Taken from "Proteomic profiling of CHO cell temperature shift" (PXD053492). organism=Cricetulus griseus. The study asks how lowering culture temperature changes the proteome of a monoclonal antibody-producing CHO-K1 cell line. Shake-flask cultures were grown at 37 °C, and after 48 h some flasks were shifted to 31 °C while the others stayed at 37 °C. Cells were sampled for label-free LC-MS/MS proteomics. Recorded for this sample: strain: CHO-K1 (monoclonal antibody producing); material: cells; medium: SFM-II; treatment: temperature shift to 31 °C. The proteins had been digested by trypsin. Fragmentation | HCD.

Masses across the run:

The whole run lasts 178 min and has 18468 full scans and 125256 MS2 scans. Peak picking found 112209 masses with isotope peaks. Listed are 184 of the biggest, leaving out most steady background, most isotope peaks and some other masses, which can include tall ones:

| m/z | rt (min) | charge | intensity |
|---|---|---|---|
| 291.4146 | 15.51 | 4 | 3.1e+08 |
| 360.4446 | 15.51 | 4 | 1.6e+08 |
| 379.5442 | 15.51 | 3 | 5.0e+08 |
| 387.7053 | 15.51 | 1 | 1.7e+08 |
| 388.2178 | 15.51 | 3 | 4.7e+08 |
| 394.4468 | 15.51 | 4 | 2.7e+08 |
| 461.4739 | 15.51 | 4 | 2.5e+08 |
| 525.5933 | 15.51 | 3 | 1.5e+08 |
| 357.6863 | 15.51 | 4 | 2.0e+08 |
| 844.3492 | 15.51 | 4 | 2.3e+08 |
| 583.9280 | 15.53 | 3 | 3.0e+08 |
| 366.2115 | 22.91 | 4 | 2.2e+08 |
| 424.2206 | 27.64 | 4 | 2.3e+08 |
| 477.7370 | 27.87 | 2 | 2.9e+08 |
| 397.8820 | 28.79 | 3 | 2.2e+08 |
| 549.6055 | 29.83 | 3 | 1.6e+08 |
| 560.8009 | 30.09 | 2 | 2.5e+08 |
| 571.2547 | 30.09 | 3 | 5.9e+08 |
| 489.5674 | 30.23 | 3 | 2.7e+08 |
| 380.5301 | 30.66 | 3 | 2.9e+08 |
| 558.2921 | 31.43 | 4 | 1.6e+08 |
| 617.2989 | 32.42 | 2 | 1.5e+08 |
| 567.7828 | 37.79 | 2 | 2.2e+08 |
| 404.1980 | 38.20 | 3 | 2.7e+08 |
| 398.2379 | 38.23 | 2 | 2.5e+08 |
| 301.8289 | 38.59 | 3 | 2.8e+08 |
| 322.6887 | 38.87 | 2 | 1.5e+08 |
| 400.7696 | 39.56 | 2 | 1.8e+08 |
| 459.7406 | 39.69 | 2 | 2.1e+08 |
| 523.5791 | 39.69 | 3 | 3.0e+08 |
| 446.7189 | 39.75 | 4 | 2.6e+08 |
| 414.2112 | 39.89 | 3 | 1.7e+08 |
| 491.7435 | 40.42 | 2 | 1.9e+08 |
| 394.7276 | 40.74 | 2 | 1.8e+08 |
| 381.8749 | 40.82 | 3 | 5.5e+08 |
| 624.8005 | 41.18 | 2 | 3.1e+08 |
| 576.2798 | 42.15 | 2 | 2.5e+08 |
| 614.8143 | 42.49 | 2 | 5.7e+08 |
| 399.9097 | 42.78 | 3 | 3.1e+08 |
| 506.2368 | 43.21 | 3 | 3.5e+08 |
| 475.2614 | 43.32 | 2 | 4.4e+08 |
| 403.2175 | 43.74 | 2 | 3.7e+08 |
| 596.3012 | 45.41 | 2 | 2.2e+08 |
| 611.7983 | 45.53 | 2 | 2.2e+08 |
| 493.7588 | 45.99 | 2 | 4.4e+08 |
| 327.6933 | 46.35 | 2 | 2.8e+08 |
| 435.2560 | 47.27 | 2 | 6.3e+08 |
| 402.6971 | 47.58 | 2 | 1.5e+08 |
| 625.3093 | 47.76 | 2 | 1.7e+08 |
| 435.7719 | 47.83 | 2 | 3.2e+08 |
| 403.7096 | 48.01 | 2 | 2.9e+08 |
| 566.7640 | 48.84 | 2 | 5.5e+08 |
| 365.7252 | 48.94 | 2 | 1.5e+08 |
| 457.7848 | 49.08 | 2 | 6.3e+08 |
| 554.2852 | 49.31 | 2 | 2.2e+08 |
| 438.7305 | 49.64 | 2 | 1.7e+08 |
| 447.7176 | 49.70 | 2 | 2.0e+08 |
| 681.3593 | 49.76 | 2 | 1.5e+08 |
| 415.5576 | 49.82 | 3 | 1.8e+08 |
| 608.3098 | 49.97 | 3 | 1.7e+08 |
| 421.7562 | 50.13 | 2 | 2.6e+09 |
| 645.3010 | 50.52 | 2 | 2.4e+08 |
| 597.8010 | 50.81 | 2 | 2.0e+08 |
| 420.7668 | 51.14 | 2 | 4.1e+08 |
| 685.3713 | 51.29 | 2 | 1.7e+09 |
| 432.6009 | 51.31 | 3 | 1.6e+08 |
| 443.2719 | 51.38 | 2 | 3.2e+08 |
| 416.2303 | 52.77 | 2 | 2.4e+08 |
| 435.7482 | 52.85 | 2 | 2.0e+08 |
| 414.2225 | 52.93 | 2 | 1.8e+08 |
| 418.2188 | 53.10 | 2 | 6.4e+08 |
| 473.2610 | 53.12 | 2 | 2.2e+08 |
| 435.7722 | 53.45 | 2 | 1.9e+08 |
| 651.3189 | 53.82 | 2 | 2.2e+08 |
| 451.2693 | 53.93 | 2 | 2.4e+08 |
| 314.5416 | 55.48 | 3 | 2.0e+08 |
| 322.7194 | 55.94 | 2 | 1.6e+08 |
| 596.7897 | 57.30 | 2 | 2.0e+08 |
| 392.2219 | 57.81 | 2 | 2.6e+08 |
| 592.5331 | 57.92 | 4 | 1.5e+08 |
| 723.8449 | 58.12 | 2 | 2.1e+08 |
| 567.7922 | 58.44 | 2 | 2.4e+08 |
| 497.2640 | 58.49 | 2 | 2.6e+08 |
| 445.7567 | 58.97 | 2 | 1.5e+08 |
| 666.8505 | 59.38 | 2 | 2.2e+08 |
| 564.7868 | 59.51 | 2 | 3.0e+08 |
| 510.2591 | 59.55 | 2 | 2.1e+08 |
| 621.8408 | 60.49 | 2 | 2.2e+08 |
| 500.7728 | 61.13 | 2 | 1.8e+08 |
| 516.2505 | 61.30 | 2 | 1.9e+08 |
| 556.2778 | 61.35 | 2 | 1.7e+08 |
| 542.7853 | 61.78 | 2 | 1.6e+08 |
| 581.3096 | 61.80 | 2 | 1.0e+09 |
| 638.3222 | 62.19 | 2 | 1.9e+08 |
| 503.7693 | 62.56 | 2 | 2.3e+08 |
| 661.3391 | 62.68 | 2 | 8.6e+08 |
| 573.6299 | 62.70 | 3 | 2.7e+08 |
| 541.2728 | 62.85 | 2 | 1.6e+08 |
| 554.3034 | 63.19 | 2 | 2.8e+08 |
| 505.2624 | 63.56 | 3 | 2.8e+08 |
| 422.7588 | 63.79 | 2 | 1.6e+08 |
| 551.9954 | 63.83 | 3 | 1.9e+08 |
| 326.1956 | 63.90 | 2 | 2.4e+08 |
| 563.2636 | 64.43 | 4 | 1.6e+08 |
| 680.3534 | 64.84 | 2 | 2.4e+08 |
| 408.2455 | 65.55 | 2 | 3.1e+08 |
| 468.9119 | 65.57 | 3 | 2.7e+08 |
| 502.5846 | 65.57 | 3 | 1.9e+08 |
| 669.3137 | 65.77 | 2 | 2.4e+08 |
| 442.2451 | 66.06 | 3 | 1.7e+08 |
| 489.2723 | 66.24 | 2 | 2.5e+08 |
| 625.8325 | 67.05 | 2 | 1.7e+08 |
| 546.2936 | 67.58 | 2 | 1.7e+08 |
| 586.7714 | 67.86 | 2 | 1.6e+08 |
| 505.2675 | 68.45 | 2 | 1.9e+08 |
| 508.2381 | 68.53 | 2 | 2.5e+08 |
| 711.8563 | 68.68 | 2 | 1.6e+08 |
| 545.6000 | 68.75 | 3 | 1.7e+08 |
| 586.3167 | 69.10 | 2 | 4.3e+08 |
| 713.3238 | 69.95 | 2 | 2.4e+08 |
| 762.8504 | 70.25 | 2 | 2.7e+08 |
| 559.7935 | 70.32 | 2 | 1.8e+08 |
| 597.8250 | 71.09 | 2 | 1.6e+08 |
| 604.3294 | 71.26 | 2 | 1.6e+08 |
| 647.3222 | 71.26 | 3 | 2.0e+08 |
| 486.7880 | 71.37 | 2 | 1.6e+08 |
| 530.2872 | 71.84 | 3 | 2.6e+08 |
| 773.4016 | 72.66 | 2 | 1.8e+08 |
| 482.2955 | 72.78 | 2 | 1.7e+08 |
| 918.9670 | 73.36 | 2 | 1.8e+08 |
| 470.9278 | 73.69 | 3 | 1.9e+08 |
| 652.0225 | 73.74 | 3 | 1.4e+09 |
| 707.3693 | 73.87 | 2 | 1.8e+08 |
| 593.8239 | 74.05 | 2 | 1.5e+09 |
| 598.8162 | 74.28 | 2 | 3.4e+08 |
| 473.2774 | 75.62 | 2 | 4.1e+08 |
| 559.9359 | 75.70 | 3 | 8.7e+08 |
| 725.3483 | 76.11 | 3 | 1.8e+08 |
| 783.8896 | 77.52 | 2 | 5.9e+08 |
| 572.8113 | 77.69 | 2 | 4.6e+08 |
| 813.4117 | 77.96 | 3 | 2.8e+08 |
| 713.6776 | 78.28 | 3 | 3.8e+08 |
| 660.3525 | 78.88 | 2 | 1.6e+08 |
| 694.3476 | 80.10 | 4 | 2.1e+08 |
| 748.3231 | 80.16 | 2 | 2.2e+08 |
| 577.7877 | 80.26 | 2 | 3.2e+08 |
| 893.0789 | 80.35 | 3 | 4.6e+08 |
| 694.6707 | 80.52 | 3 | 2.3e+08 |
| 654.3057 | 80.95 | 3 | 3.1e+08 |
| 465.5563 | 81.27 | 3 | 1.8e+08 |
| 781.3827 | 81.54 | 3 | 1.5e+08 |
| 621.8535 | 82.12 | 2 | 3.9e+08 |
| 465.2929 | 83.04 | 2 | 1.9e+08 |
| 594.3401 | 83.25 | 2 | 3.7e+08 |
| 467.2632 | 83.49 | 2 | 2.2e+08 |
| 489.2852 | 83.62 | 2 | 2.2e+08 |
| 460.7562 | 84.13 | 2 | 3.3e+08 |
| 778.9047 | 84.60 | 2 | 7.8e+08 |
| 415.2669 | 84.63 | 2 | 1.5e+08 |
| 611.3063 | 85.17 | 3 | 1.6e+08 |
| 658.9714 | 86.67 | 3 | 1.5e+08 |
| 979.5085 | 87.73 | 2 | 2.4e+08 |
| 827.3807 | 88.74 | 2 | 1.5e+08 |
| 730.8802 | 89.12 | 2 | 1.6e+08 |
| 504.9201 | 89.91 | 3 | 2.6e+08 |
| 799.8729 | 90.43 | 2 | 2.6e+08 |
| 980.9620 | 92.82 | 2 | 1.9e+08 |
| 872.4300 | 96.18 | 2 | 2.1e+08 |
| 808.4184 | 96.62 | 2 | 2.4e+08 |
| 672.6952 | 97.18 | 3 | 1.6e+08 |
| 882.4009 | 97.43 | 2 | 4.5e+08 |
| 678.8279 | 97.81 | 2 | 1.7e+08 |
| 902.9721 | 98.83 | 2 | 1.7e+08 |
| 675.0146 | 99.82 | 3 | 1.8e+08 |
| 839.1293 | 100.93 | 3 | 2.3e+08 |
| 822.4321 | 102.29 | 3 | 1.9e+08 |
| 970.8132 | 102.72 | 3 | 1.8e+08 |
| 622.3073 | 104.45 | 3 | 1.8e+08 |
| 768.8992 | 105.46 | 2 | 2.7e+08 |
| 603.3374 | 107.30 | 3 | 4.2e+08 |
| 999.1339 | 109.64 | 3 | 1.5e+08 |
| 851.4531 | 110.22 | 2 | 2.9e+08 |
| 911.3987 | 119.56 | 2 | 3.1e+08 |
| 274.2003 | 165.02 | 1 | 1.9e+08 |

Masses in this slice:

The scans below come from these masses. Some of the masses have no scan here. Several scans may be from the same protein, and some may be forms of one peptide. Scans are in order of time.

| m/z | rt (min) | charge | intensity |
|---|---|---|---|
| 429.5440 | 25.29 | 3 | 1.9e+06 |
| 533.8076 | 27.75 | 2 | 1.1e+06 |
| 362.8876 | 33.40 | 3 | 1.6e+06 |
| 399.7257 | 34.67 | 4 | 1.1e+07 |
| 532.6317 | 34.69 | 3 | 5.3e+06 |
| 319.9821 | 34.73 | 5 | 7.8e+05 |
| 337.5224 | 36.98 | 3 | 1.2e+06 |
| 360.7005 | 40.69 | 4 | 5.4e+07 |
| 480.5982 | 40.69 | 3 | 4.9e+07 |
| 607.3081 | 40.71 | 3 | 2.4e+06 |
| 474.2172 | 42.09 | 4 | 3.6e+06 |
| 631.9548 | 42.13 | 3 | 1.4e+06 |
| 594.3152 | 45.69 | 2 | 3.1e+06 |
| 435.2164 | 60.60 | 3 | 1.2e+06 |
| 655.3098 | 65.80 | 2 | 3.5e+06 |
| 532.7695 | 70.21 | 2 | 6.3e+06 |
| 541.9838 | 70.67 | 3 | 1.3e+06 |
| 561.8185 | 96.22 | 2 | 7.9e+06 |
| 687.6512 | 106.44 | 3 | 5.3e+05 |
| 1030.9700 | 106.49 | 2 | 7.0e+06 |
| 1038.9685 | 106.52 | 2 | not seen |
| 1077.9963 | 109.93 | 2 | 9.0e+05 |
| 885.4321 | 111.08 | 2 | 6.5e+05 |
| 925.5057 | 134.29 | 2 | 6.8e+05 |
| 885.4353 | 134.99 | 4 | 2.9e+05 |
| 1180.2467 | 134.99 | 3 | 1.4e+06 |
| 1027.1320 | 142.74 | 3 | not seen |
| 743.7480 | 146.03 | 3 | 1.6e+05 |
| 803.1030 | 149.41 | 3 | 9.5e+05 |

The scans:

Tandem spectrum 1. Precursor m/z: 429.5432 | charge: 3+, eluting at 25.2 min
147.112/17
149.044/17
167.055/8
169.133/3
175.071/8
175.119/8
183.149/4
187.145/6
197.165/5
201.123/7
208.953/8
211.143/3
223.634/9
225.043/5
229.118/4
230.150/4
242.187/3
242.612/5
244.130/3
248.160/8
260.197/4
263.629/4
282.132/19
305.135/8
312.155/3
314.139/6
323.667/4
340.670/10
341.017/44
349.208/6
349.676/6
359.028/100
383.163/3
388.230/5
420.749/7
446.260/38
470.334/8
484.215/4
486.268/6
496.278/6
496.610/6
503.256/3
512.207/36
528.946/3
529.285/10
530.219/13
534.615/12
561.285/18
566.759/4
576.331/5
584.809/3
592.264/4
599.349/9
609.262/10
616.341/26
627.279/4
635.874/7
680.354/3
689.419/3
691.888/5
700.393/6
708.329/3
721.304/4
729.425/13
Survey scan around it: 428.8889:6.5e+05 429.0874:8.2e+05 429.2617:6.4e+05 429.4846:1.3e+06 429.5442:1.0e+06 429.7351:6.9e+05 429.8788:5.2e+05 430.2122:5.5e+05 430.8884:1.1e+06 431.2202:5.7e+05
Peak assignments: 147.112 [y1] | 248.160 [y2] | 349.208 [y3] | 446.260 [y4] | 223.634 [y4++] | 561.285 [y5] | 530.219 [b4] | 314.139 [b5++] | 230.150 [y2-H2O] | 383.163 [b3-H2O] | 512.207 [b4-H2O] | 609.262 [b5-H2O] | 305.135 [b5-H2O++] | 708.329 [b6-H2O] | 312.155 [internal PVD]
Top hit: EDREPVDPTTK - confident

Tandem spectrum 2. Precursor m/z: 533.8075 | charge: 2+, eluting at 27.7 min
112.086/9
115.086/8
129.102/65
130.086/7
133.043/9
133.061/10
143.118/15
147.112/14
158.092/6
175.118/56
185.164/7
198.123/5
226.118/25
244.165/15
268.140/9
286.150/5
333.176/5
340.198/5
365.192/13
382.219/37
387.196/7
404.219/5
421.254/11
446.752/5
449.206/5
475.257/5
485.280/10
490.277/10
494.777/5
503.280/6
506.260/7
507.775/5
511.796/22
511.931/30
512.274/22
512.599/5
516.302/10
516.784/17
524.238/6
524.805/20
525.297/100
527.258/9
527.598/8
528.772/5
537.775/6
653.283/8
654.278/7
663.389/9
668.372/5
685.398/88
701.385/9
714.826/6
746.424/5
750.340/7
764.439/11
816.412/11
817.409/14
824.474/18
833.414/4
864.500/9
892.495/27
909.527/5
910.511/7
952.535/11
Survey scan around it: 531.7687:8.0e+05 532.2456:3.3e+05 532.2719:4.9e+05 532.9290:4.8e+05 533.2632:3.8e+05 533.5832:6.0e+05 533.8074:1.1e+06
Peak assignments: 175.118 [y1] | 404.219 [y3] | 475.257 [y4] | 910.511 [y8] | 663.389 [b7] | 764.439 [b8] | 892.495 [b9] | 158.092 [y1-NH3] | 286.150 [y2-NH3] | 387.196 [y3-NH3] | 446.752 [y8-H2O++] | 746.424 [b8-H2O] | 129.102 [a2] | 864.500 [a9] | 524.805 [parent-H2O++] | 525.297 [parent-NH3++] | 112.086 [immonium R-NH3]
Top hit: VGLPQPATQR - possible

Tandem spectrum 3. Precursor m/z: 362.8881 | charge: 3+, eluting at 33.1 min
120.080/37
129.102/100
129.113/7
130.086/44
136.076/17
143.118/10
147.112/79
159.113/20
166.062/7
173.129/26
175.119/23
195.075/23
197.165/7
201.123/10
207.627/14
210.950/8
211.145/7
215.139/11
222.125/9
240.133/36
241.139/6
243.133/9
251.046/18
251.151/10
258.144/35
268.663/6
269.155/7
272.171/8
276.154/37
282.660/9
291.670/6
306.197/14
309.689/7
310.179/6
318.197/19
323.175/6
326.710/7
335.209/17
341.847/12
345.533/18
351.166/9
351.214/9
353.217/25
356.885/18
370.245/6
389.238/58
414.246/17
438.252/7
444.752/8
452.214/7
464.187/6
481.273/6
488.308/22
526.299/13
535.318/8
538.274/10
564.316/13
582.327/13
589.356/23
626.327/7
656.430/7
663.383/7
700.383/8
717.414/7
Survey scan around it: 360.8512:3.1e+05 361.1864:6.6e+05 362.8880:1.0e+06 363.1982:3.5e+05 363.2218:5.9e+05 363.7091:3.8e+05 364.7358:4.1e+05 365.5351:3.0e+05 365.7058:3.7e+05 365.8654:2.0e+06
Peak assignments: 147.112 [y1] | 276.154 [y2] | 389.238 [y3] | 488.308 [y4] | 589.356 [y5] | 717.414 [y6] | 370.245 [b3] | 129.102 [y1-H2O] | 130.086 [y1-NH3] | 258.144 [y2-H2O] | 700.383 [y6-NH3] | 240.133 [b2-NH3] | 120.080 [b2-H2O++] | 353.217 [b3-NH3] | 481.273 [b4-NH3] | 241.139 [b4-NH3++] | 582.327 [b5-NH3] | 291.670 [b5-NH3++] | 356.885 [parent-H2O+++] | 173.129 [internal TV-CO] | 201.123 [internal TV] | 215.139 [internal LE-CO] | 243.133 [internal LE]
Top hit: QKLQTVLEK - confident

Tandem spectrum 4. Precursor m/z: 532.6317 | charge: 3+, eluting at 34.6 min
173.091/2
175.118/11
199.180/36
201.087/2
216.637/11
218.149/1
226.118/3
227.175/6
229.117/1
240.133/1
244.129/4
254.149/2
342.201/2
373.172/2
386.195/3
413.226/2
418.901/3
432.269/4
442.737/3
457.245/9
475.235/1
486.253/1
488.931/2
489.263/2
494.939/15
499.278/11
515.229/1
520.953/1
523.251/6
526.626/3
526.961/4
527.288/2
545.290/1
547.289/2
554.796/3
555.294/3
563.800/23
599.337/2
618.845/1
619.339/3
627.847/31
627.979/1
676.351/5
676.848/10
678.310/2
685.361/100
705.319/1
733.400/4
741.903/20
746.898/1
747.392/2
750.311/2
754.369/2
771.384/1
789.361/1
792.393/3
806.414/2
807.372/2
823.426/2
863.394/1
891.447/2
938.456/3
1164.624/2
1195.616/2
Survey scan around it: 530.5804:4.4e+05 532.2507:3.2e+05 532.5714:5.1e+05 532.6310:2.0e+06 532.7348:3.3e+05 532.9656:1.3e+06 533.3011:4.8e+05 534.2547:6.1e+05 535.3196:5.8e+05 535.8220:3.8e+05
Peak assignments: 175.118 [y1] | 432.269 [y3] | 216.637 [y3++] | 547.289 [y4] | 771.384 [y6] | 386.195 [y6++] | 442.737 [y7++] | 499.278 [y8++] | 563.800 [y9++] | 627.847 [y10++] | 418.901 [y10+++] | 685.361 [y11++] | 457.245 [y11+++] | 741.903 [y12++] | 494.939 [y12+++] | 227.175 [b2] | 342.201 [b3] | 599.337 [b5] | 1164.624 [b10] | 554.796 [y9-H2O++] | 618.845 [y10-H2O++] | 619.339 [y10-NH3++] | 676.351 [y11-H2O++] | 676.848 [y11-NH3++] | 199.180 [a2] | 526.626 [parent-H2O+++] | 526.961 [parent-NH3+++] | 229.117 [internal ID] | 244.129 [internal DK] | 373.172 [internal DKE] | 486.253 [internal IDKE] | 555.294 [y9-H2O++ iso1]
Top hit: LIDKEIISHDTRR - confident

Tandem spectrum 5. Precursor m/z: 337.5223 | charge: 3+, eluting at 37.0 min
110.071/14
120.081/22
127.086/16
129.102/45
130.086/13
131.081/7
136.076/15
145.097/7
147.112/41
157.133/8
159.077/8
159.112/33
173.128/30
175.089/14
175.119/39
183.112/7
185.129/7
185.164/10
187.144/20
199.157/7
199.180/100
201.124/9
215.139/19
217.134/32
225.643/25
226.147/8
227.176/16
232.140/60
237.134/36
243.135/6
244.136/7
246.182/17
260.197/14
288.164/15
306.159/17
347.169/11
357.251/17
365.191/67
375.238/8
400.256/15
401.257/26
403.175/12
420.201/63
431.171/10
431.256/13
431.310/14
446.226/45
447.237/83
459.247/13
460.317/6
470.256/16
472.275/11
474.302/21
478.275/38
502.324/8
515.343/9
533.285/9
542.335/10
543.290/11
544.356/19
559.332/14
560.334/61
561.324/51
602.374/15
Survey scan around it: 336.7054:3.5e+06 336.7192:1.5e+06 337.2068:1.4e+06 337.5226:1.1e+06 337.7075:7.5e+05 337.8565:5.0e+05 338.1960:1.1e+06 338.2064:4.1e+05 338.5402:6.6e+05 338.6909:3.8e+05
Peak assignments: 175.119 [y1] | 306.159 [y2] | 420.201 [y3] | 533.285 [y4] | 237.134 [b2] | 365.191 [b3] | 478.275 [b4] | 403.175 [y3-NH3] | 110.071 [immonium H]
Top hit: VHQILNMR - confident

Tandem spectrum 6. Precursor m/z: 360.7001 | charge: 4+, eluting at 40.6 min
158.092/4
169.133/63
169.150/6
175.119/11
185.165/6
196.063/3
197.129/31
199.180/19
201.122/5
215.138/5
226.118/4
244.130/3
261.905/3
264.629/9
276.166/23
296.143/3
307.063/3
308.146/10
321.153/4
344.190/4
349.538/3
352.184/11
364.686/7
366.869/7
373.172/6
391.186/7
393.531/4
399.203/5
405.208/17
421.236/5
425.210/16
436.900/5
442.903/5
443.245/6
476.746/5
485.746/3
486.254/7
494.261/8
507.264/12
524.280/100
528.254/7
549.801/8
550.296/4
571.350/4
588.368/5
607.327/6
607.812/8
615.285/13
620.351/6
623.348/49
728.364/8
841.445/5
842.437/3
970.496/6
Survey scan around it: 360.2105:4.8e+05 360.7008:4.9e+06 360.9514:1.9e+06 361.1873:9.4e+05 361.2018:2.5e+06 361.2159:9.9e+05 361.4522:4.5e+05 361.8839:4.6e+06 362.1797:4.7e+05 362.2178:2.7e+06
Against scan 4, the neutral mass is about 156.10 Da lighter. The peaks in common include that scan's y1. Shifted by that mass, divided by the ion's charge: that scan's y3 to 276.166 (y2 here), y4 to 391.186 (y3 here), y6 to 615.285 (y5 here), y6++ to 308.146 (y5++ here), y7++ to 364.686 (y6++ here).
Peak assignments: 175.119 [y1] | 276.166 [y2] | 391.186 [y3] | 528.254 [y4] | 264.629 [y4++] | 615.285 [y5] | 308.146 [y5++] | 728.364 [y6] | 364.686 [y6++] | 841.445 [y7] | 421.236 [y7++] | 970.496 [y8] | 485.746 [y8++] | 549.801 [y9++] | 366.869 [y9+++] | 405.208 [y10+++] | 442.903 [y11+++] | 158.092 [y1-NH3] | 476.746 [y8-H2O++] | 199.180 [a2] | 373.172 [internal DKE] | 486.254 [internal IDKE]
Top hit: LIDKEIISHDTR - confident

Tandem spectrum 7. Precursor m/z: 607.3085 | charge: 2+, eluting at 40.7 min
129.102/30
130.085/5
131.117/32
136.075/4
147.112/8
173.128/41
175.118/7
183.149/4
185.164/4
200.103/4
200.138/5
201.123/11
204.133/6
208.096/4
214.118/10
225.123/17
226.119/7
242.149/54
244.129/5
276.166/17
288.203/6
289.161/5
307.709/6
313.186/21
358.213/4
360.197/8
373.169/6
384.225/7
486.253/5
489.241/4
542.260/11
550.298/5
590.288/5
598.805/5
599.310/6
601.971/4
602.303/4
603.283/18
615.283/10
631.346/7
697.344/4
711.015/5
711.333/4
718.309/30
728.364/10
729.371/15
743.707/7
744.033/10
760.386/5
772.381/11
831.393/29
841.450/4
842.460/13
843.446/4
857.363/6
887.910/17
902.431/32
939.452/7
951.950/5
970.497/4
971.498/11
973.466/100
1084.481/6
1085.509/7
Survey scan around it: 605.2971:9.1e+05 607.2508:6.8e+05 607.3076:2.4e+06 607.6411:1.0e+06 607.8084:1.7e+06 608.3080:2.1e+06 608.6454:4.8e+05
Relative to scan 6, the neutral mass is about 226.17 Da lighter. The two peak together, so the shorter may have broken off the longer in the ion source. Shared peaks include scan 6's y1, y2, y5, y6, y7 and y8.
Peak assignments: 175.118 [y1] | 276.166 [y2] | 615.283 [y5] | 728.364 [y6] | 841.450 [y7] | 970.497 [y8] | 244.129 [b2] | 373.169 [b3] | 486.253 [b4] | 711.333 [y6-NH3] | 226.119 [b2-H2O] | 598.805 [parent-NH3++] | 599.310 [parent-NH3++ iso1]
Top hit: DKEIISHDTR - likely; else KDEIISHDTR - unlikely

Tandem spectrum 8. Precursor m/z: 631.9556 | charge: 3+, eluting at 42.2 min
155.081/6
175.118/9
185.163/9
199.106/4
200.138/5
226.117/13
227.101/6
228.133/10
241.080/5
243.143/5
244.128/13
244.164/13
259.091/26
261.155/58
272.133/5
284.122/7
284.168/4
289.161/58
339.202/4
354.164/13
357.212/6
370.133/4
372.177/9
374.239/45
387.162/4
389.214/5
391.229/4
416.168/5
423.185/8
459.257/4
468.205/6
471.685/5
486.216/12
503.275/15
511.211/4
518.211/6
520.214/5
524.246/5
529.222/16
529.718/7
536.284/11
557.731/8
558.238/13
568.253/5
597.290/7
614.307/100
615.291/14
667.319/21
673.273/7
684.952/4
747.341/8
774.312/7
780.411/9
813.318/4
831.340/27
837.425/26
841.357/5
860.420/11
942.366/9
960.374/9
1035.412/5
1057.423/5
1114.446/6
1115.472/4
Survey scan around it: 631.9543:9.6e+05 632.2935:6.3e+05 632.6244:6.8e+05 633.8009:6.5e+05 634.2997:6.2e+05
Peak assignments: 284.168 [y2] | 558.238 [y4] | 673.273 [y5] | 774.312 [y6] | 831.340 [y7] | 416.168 [y7++] | 960.374 [y8] | 1057.423 [y9] | 529.222 [y9++] | 1114.446 [y10] | 557.731 [y10++] | 841.357 [y15++] | 536.284 [b5] | 667.319 [b6] | 780.411 [b7] | 837.425 [b8] | 813.318 [y7-H2O] | 942.366 [y8-H2O] | 471.685 [y8-H2O++] | 520.214 [y9-H2O++] | 185.163 [a2] | 284.122 [internal GPE]
Top hit: VLDHAMIGPEGTDNC[Carbamidomethyl]HK - confident

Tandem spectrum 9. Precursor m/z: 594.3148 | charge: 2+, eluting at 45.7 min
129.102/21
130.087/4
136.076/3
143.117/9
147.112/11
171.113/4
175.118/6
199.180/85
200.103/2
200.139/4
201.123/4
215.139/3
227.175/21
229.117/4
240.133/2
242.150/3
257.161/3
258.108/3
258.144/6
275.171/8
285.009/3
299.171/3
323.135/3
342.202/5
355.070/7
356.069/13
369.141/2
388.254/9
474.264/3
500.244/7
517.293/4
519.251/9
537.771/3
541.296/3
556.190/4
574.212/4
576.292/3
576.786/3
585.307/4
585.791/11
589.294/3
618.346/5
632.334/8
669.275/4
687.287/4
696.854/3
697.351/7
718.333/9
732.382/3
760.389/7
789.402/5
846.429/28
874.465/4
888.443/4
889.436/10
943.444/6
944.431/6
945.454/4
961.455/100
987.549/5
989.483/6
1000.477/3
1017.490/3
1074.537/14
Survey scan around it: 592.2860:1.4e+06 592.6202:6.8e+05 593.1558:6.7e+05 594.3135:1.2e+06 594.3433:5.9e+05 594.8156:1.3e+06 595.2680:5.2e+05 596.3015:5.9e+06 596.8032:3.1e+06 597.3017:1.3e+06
Peak assignments: 147.112 [y1] | 275.171 [y2] | 388.254 [y3] | 517.293 [y4] | 618.346 [y5] | 732.382 [y6] | 789.402 [y7] | 846.429 [y8] | 961.455 [y9] | 1074.537 [y10] | 537.771 [y10++] | 227.175 [b2] | 342.202 [b3] | 129.102 [y1-H2O] | 130.087 [y1-NH3] | 257.161 [y2-H2O] | 258.144 [y2-NH3] | 943.444 [y9-H2O] | 944.431 [y9-NH3] | 199.180 [a2] | 585.307 [parent-H2O++] | 201.123 [internal LD-CO] | 229.117 [internal LD] | 242.150 [internal IQ]
Top hit: LLDGGNTEIQK - confident

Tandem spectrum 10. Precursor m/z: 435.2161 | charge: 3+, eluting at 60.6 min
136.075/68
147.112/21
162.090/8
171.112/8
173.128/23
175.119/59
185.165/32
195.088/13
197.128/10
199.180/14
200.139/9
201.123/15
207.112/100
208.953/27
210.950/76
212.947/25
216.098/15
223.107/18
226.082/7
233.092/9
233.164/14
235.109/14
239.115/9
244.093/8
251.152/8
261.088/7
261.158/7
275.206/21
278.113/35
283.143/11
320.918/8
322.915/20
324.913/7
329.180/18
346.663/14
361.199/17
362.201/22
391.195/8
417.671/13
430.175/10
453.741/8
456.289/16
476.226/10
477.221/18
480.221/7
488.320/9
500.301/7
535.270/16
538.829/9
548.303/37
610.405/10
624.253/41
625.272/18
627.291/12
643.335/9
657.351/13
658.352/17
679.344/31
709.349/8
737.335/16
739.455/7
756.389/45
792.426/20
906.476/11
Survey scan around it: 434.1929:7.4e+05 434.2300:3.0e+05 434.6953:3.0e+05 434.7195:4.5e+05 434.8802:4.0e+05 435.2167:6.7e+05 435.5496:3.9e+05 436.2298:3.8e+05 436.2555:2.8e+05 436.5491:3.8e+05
Peak assignments: 147.112 [y1] | 275.206 [y2] | 548.303 [y5] | 679.344 [y6] | 792.426 [y7] | 906.476 [y8] | 453.741 [y8++] | 535.270 [y9++] | 235.109 [b2] | 207.112 [a2] | 391.195 [internal YNL] | 136.075 [immonium Y]
Top hit: SFYNLMTGDKK - confident

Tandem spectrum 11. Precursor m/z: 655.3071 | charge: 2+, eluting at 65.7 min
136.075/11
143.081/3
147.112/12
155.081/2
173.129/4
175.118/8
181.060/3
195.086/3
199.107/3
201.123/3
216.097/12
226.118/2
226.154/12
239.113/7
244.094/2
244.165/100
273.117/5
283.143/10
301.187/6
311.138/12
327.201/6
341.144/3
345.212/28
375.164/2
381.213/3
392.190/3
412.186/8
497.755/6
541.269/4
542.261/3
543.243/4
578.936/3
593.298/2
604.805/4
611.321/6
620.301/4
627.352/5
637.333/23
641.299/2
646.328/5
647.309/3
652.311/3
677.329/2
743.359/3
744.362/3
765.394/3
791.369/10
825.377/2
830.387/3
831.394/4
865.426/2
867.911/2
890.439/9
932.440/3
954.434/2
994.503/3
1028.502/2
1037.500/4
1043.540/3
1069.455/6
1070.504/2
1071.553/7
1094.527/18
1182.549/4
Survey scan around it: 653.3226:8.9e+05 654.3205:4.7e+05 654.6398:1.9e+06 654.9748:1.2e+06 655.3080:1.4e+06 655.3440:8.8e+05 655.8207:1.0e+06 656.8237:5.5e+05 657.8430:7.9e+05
Peak assignments: 175.118 [y1] | 677.329 [y5] | 791.369 [y6] | 890.439 [y7] | 1037.500 [y8] | 1094.527 [y9] | 216.097 [b2] | 273.117 [b3]
Top hit: SQGFVNEEMIR - confident

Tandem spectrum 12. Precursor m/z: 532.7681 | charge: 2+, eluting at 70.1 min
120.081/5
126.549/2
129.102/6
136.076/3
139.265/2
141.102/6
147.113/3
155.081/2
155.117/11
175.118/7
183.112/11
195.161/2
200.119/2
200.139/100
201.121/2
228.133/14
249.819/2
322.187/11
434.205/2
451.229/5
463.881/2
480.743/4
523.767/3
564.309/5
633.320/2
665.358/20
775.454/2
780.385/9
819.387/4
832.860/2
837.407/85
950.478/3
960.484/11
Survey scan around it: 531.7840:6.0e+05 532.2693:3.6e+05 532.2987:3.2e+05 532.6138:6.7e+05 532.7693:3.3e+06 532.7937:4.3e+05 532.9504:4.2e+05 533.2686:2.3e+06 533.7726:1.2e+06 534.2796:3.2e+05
Peak assignments: 175.118 [y1] | 322.187 [y2] | 451.229 [y3] | 564.309 [y4] | 665.358 [y5] | 780.385 [y6] | 837.407 [y7] | 228.133 [b2] | 434.205 [y3-NH3] | 200.139 [a2] | 523.767 [parent-H2O++] | 120.081 [immonium F]
Top hit: NIGDTIEFR - confident

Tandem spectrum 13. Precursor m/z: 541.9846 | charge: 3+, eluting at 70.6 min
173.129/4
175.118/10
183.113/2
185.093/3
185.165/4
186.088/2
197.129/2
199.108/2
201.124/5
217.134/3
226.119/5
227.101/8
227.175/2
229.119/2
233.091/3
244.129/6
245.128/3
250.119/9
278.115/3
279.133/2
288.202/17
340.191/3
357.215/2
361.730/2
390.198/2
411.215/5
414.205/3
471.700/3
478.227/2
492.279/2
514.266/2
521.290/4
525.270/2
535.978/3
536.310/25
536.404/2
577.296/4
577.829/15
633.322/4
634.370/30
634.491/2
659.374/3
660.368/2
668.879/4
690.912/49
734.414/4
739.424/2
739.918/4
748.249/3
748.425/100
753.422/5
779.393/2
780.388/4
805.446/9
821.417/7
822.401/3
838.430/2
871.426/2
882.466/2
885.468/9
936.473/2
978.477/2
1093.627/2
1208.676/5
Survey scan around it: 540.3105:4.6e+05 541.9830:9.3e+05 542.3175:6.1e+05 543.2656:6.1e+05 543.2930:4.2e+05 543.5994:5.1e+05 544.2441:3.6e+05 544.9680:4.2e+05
Peak assignments: 175.118 [y1] | 288.202 [y2] | 659.374 [y5] | 885.468 [y7] | 521.290 [y8++] | 577.829 [y9++] | 634.370 [y10++] | 690.912 [y11++] | 748.425 [y12++] | 244.129 [b2] | 357.215 [b3] | 668.879 [b11++] | 739.424 [y12-H2O++] | 739.918 [y12-NH3++] | 226.119 [b2-H2O] | 227.101 [b2-NH3] | 340.191 [b3-NH3] | 361.730 [b6-NH3++] | 660.368 [b11-NH3++] | 535.978 [parent-H2O+++] | 536.310 [parent-NH3+++] | 201.124 [internal DI-CO] | 227.175 [internal IL] | 229.119 [internal DI]
Top hit: KDILLRPELEELR - confident

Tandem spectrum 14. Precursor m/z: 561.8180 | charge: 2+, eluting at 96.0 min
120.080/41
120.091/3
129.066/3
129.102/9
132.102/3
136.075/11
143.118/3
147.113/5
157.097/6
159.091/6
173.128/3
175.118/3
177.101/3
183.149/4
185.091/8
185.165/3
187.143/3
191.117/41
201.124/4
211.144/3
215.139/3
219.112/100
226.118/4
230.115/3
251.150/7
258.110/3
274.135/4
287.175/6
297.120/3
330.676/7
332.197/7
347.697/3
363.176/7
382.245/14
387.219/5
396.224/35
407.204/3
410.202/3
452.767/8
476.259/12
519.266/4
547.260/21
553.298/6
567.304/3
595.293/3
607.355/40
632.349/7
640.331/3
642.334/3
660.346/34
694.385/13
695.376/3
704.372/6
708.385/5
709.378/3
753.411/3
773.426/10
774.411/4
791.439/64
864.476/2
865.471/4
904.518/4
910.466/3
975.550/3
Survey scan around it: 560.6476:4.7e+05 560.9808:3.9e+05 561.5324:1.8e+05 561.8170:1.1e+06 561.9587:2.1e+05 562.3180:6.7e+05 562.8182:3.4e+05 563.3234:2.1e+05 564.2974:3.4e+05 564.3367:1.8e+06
Peak assignments: 132.102 [y1] | 382.245 [y3] | 607.355 [y5] | 694.385 [y6] | 347.697 [y6++] | 791.439 [y7] | 396.224 [y7++] | 904.518 [y8] | 452.767 [y8++] | 975.550 [y9] | 219.112 [b2] | 332.197 [b3] | 773.426 [y7-H2O] | 774.411 [y7-NH3] | 387.219 [y7-H2O++] | 191.117 [a2] | 553.298 [parent-NH3++] | 157.097 [internal PS-CO] | 183.149 [internal LP-CO] | 185.091 [internal PS] | 211.144 [internal LP] | 226.118 [internal PQ] | 251.150 [internal HI] | 363.176 [internal PQH] | 410.202 [internal PSPQ] | 476.259 [internal PQHI] | 547.260 [internal PSPQH] | 660.346 [internal PSPQHI] | 120.080 [immonium F]
Top hit: FALPSPQHIL - confident

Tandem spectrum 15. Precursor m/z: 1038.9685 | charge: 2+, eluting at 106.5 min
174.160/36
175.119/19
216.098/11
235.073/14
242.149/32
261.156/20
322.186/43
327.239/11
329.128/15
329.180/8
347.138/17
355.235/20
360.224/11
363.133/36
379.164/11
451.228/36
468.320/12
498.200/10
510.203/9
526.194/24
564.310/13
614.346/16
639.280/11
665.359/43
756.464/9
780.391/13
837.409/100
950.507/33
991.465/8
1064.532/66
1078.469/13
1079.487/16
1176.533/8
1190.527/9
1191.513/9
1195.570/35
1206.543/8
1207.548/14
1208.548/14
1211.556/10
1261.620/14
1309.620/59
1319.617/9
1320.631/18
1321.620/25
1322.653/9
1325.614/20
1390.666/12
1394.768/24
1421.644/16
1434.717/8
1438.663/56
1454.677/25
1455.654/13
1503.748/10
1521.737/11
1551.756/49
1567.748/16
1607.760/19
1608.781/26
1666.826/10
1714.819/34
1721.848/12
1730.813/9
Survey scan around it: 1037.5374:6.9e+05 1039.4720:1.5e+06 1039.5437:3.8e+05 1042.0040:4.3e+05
Relative to scan 12, this peptide measures about 1012.40 Da heavier. The peaks in common include that scan's y1, y2, y3, y4, y5, y6 and y7.
Peak assignments: 175.119 [y1] | 322.186 [y2] | 451.228 [y3] | 564.310 [y4] | 665.359 [y5] | 780.391 [y6] | 837.409 [y7] | 950.507 [y8] | 1064.532 [y9] | 1195.570 [y10] | 1309.620 [y11] | 1438.663 [y12] | 1551.756 [y13] | 1714.819 [y14] | 235.073 [b2] | 363.133 [b3] | 526.194 [b4] | 639.280 [b5] | 1421.644 [y12-NH3] | 1176.533 [b10-CH4SO] | 498.200 [a4] | 216.098 [internal SQ] | 379.164 [internal SQY]
Top hit: M[Oxidation]SQYLENMNIGDTIEFR - confident
Likely interfering peptide: GAIILSSLLQSC[Carbamidomethyl]DQEVVNK, 2+, precursor 1037.54. Ions: 242.149 [b3] | 261.156 [y2] | 355.235 [b4] | 360.224 [y3] | 468.320 [b5] | 1206.543 [y10] | 1319.617 [y11]

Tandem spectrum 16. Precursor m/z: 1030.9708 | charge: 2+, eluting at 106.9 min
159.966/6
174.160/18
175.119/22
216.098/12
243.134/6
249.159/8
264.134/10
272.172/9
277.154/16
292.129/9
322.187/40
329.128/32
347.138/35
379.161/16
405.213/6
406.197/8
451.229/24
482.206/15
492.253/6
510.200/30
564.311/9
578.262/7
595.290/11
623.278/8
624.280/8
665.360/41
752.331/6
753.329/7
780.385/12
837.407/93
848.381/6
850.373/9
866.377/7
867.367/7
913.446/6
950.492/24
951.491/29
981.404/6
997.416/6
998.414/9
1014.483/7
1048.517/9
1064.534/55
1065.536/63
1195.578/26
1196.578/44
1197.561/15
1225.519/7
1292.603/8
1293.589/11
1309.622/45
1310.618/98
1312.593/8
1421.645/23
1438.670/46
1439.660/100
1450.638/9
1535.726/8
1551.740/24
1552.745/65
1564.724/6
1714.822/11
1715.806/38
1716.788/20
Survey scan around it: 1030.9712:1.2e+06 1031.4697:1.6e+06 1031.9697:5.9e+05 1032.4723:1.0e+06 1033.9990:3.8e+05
Against scan 15, this peptide measures about 16.00 Da lighter. Recurring here: that scan's y7, y8, y9, y10, y11, y12, y13 and y14. Shifted by that mass: that scan's b3 to 347.138, b4 to 510.200, b5 to 623.278.
Peak assignments: 175.119 [y1] | 322.187 [y2] | 451.229 [y3] | 564.311 [y4] | 665.360 [y5] | 780.385 [y6] | 837.407 [y7] | 950.492 [y8] | 1064.534 [y9] | 1195.578 [y10] | 1309.622 [y11] | 1438.670 [y12] | 1551.740 [y13] | 1714.822 [y14] | 347.138 [b3] | 510.200 [b4] | 623.278 [b5] | 752.331 [b6] | 866.377 [b7] | 997.416 [b8] | 1292.603 [y11-NH3] | 1421.645 [y12-NH3] | 329.128 [b3-H2O] | 482.206 [a4] | 595.290 [a5] | 216.098 [internal SQ] | 243.134 [internal LE] | 249.159 [internal YL-CO] | 264.134 [internal QY-CO] | 277.154 [internal YL] | 292.129 [internal QY] | 379.161 [internal SQY] | 405.213 [internal QYL] | 406.197 [internal YLE] | 1065.536 [y9 iso1]
Top hit: MSQYLENMNIGDTIEFR - confident

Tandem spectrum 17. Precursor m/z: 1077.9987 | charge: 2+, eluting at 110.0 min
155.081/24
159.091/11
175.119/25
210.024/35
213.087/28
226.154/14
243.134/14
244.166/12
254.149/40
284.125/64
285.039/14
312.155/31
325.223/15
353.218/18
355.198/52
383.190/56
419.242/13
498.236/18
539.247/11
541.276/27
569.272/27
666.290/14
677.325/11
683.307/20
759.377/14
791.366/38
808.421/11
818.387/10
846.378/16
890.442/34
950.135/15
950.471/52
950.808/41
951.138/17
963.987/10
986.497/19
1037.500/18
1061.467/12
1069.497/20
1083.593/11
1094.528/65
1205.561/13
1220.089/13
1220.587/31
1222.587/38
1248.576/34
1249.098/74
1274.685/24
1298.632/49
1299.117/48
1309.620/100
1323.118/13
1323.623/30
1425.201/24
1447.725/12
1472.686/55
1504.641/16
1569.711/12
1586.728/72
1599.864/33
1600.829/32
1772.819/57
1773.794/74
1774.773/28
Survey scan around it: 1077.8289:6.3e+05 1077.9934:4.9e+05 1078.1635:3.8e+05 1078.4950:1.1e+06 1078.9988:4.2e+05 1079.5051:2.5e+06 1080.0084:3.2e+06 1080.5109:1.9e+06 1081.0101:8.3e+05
Against scan 11, the neutral mass is about 845.38 Da heavier. Shared peaks include scan 11's y1, y5, y6, y7, y8 and y9. Moved by the same mass: scan 11's b2 to 1061.467 (b9 here).
Peak assignments: 175.119 [y1] | 419.242 [y3] | 677.325 [y5] | 791.366 [y6] | 890.442 [y7] | 1037.500 [y8] | 1094.528 [y9] | 1222.587 [y10] | 1309.620 [y11] | 1472.686 [y12] | 1586.728 [y13] | 1772.819 [y14] | 284.125 [b3] | 383.190 [b4] | 569.272 [b5] | 683.307 [b6] | 846.378 [b7] | 1061.467 [b9] | 539.247 [y9-NH3++] | 1205.561 [y10-NH3] | 1569.711 [y13-NH3] | 666.290 [b6-NH3] | 355.198 [a4] | 541.276 [a5] | 818.387 [a7] | 1069.497 [parent-NH3++] | 213.087 [internal PD] | 312.155 [internal PDV] | 498.236 [internal PDVW] | 159.091 [immonium W]
Top hit: APDVWNYSQGFVNEEMIR - confident

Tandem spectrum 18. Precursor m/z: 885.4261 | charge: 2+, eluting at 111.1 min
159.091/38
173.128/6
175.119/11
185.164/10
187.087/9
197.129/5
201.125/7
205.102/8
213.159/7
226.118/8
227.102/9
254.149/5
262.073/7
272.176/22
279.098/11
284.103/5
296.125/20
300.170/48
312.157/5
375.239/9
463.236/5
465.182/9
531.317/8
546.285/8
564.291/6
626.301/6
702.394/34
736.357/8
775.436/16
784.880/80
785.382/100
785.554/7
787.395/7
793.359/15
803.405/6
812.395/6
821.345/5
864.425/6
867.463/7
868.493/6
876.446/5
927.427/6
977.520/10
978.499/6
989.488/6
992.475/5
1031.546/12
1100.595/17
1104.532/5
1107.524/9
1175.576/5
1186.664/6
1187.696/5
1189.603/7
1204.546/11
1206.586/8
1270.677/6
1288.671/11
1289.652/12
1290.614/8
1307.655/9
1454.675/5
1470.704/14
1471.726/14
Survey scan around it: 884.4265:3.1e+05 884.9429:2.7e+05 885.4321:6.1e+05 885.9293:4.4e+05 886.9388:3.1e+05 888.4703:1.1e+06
Peak assignments: 296.125 [y2] | 793.359 [y6] | 992.475 [y8] | 1107.524 [y9] | 1206.586 [y10] | 1307.655 [y11] | 1470.704 [y12] | 300.170 [b2] | 463.236 [b3] | 564.291 [b4] | 977.520 [b8] | 1189.603 [b10] | 1288.671 [b11] | 279.098 [y2-NH3] | 465.182 [y3-NH3] | 1289.652 [y11-H2O] | 1290.614 [y11-NH3] | 546.285 [b4-H2O] | 1270.677 [b11-H2O] | 272.176 [a2] | 876.446 [parent-H2O++] | 312.157 [internal PDV] | 159.091 [immonium W]
Top hit: LWYTVDKAPDVWNY - confident

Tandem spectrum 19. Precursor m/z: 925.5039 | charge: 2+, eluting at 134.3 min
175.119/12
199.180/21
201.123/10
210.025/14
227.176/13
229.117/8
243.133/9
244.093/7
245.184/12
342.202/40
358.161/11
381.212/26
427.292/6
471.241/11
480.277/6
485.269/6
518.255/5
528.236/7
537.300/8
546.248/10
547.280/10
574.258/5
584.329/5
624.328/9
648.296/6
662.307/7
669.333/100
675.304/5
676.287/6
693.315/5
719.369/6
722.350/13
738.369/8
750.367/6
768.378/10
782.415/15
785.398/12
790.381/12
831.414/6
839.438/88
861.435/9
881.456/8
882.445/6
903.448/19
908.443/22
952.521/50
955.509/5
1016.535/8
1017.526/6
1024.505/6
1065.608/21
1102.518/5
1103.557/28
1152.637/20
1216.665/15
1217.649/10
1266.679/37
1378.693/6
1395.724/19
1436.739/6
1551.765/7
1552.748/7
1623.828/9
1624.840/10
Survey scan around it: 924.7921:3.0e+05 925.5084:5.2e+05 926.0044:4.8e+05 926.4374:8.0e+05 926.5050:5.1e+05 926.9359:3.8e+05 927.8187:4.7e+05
Peak assignments: 175.119 [y1] | 669.333 [y5] | 782.415 [y6] | 839.438 [y7] | 952.521 [y8] | 1065.608 [y9] | 1152.637 [y10] | 1266.679 [y11] | 1395.724 [y12] | 1623.828 [y14] | 227.176 [b2] | 342.202 [b3] | 584.329 [b5] | 785.398 [b7] | 1378.693 [y12-NH3] | 768.378 [b7-NH3] | 881.456 [b8-NH3] | 199.180 [a2] | 201.123 [internal SL] | 229.117 [internal LD] | 243.133 [internal LE] | 244.093 [internal EN] | 358.161 [internal DLE] | 471.241 [internal LDLE] | 1624.840 [y14 iso1]
Top hit: LLDLENSLLGLPSFYR - confident

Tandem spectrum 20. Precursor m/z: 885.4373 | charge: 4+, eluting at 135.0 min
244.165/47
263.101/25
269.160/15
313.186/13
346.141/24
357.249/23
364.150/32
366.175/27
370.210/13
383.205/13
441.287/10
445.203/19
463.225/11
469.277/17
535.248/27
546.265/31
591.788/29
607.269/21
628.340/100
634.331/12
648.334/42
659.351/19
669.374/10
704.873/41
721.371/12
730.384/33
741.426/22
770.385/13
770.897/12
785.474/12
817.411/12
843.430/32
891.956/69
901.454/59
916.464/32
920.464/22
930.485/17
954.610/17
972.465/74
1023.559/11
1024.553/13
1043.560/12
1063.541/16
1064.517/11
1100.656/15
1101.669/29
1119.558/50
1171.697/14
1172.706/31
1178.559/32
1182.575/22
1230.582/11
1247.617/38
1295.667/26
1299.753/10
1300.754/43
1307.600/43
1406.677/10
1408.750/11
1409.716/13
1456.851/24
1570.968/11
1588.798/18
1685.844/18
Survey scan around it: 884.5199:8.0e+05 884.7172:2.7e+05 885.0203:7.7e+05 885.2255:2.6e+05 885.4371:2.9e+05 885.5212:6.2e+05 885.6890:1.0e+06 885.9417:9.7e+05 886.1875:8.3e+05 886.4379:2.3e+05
Peak assignments: 628.340 [y5] | 741.426 [y6] | 901.454 [y7] | 1119.558 [y9] | 1247.617 [y10] | 1588.798 [y13] | 1685.844 [y14] | 843.430 [y14++] | 891.956 [y15++] | 920.464 [y16++] | 366.175 [b3] | 463.225 [b4] | 535.248 [b10++] | 1182.575 [b11] | 591.788 [b11++] | 1295.667 [b12] | 648.334 [b12++] | 1408.750 [b13] | 704.873 [b13++] | 770.385 [b14++] | 1230.582 [y10-NH3] | 607.269 [internal PPPGEE]
Top hit: DHLPPPGEEPLILMC[Carbamidomethyl]GPPPMIQFAC[Carbamidomethyl]LPNLER - confident

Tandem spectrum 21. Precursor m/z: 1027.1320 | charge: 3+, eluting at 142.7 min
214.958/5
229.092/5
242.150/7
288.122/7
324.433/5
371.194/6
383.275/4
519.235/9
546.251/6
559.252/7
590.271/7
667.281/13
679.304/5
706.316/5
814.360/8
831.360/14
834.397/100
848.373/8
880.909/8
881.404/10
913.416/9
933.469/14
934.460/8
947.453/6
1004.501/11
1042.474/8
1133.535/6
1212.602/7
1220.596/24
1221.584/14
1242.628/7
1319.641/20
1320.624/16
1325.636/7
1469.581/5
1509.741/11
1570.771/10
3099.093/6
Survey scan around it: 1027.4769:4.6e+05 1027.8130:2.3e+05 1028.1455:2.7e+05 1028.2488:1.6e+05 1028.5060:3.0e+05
Peak assignments: 519.235 [y4] | 590.271 [y5] | 834.397 [y7] | 933.469 [y8] | 1004.501 [y9] | 1133.535 [y10] | 1220.596 [y11] | 1319.641 [y12] | 667.281 [b6] | 913.416 [b8] | 1042.474 [b9] | 229.092 [internal NN] | 559.252 [internal PFANE]
Top hit: FASTMEFVEDYLNNVVSEAVPFANEEK - probable

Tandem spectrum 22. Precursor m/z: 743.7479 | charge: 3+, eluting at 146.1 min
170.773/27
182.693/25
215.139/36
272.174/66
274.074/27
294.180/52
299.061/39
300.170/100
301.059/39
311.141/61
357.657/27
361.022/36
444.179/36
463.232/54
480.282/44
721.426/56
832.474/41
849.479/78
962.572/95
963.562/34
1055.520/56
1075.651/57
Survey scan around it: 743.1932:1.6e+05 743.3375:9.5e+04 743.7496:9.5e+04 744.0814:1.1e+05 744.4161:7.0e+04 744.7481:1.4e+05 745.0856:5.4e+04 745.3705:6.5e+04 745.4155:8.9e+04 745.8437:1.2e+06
Peak assignments: 294.180 [y2] | 480.282 [y4] | 721.426 [y6] | 849.479 [y7] | 962.572 [y8] | 1075.651 [y9] | 1055.520 [b10] | 215.139 [a2]
Top hit: ELLGELDGIDVLLQQLSVFK - probable

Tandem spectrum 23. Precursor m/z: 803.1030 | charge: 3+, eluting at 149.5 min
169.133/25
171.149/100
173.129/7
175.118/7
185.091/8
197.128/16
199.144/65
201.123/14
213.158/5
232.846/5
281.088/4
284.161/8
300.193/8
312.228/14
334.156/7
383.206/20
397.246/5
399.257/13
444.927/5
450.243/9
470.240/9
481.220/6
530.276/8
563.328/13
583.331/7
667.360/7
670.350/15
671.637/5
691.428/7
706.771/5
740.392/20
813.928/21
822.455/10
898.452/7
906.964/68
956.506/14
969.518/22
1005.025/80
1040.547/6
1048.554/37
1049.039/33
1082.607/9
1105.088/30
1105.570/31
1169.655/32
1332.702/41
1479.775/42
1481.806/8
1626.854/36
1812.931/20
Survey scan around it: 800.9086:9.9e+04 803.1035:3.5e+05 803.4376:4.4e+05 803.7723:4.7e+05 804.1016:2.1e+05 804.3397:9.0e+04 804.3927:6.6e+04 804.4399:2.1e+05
Peak assignments: 175.118 [y1] | 450.243 [y3] | 563.328 [y4] | 691.428 [y5] | 822.455 [y6] | 969.518 [y7] | 1082.607 [y8] | 1169.655 [y9] | 1332.702 [y10] | 1479.775 [y11] | 740.392 [y11++] | 1626.854 [y12] | 813.928 [y12++] | 1812.931 [y13] | 906.964 [y13++] | 956.506 [y14++] | 1005.025 [y15++] | 1048.554 [y16++] | 1105.088 [y17++] | 199.144 [b2] | 312.228 [b3] | 399.257 [b4] | 898.452 [y13-NH3++] | 171.149 [a2] | 169.133 [internal PV-CO] | 173.129 [internal LS-CO] | 185.091 [internal SP] | 197.128 [internal PV] | 201.123 [internal LS] | 213.158 [internal VL] | 284.161 [internal SPV] | 300.193 [internal VLS] | 334.156 [internal WF] | 383.206 [internal PVW] | 397.246 [internal VLSP] | 470.240 [internal SPVW] | 481.220 [internal WFF] | 530.276 [internal PVWF]
Top hit: VVLSPVWFFYSLFMKLFQR - confident

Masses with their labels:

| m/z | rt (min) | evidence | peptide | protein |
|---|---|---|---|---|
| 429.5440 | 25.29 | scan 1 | EDREPVDPTTK | Inositol 1,4,5-trisphosphate receptor (A0A8C2LFY5) |
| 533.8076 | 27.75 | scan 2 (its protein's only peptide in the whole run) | VGLPQPATQR (only a guess) | Serine/threonine-protein kinase SBK2 (G3HYI4), if the peptide is right (rests on one peptide) |
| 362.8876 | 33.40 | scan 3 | QKLQTVLEK | Parva |
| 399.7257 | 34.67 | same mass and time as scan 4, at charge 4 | LIDKEIISHDTRR | NADH-cytochrome b5 reductase (A0A061IGK9) |
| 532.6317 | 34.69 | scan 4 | LIDKEIISHDTRR | NADH-cytochrome b5 reductase (A0A061IGK9) |
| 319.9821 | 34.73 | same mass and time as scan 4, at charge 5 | LIDKEIISHDTRR | NADH-cytochrome b5 reductase (A0A061IGK9) |
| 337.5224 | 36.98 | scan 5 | VHQILNMR | Ctnnbl1 |
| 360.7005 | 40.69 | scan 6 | LIDKEIISHDTR | NADH-cytochrome b5 reductase (A0A061IGK9) |
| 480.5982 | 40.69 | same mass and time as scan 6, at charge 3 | LIDKEIISHDTR | NADH-cytochrome b5 reductase (A0A061IGK9) |
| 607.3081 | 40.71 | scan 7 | DKEIISHDTR (uncertain) | NADH-cytochrome b5 reductase (A0A061IGK9), if the peptide is right |
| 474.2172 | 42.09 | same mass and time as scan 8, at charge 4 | VLDHAMIGPEGTDNC[Carbamidomethyl]HK | Ctnnbl1 |
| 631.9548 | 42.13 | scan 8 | VLDHAMIGPEGTDNC[Carbamidomethyl]HK | Ctnnbl1 |
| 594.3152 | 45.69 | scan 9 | LLDGGNTEIQK | Inositol 1,4,5-trisphosphate receptor (A0A8C2LFY5) |
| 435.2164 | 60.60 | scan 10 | SFYNLMTGDKK | Inositol 1,4,5-trisphosphate receptor (A0A8C2LFY5) |
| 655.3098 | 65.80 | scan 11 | SQGFVNEEMIR | NADH-cytochrome b5 reductase (A0A061IGK9) |
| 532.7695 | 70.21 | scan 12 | NIGDTIEFR | NADH-cytochrome b5 reductase (A0A061IGK9) |
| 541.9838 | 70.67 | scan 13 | KDILLRPELEELR | NADH-cytochrome b5 reductase (A0A061IGK9) |
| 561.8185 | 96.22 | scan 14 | FALPSPQHIL | NADH-cytochrome b5 reductase (A0A061IGK9) |
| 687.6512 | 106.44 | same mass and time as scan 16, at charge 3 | MSQYLENMNIGDTIEFR | NADH-cytochrome b5 reductase (A0A061IGK9) |
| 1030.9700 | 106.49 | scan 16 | MSQYLENMNIGDTIEFR | NADH-cytochrome b5 reductase (A0A061IGK9) |
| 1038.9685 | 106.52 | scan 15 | M[Oxidation]SQYLENMNIGDTIEFR | NADH-cytochrome b5 reductase (A0A061IGK9) |
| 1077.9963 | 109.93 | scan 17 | APDVWNYSQGFVNEEMIR | NADH-cytochrome b5 reductase (A0A061IGK9) |
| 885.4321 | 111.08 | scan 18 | LWYTVDKAPDVWNY | NADH-cytochrome b5 reductase (A0A061IGK9) |
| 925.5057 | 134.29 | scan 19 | LLDLENSLLGLPSFYR | PX domain-containing protein kinase-like protein (A0A061IMA2) |
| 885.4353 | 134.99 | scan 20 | DHLPPPGEEPLILMC[Carbamidomethyl]GPPPMIQFAC[Carbamidomethyl]LPNLER | NADH-cytochrome b5 reductase (A0A061IGK9) |
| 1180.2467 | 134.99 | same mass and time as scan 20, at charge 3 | DHLPPPGEEPLILMC[Carbamidomethyl]GPPPMIQFAC[Carbamidomethyl]LPNLER | NADH-cytochrome b5 reductase (A0A061IGK9) |
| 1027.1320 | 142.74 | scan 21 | FASTMEFVEDYLNNVVSEAVPFANEEK | Inositol 1,4,5-trisphosphate receptor (A0A8C2LFY5) |
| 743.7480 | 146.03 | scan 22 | ELLGELDGIDVLLQQLSVFK | Ctnnbl1 |
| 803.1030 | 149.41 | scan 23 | VVLSPVWFFYSLFMKLFQR | NADH-cytochrome b5 reductase (A0A061IGK9) |

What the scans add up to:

- Scans 1, 9, 10 and 21: 4 peptides of Inositol 1,4,5-trisphosphate receptor (A0A8C2LFY5). These scans cover residues 832-858, 1762-1783 and 1819-1829 of its 2672 residues.
- Scans 4, 6, 11, 12, 13, 14, 15, 16, 17, 18, 20 and 23: 11 peptides of NADH-cytochrome b5 reductase (H671_2g7251, A0A061IGK9). These scans cover residues 45-63, 81-93, 96-105, 161-177, 248-260 and 269-324 of its 335 residues. Scan 7 may belong here too.
- Scans 5, 8 and 22: 3 peptides of Beta-catenin-like protein 1 (Ctnnbl1, G3GXY1). These scans cover residues 278-297, 356-372 and 515-522 of its 563 residues.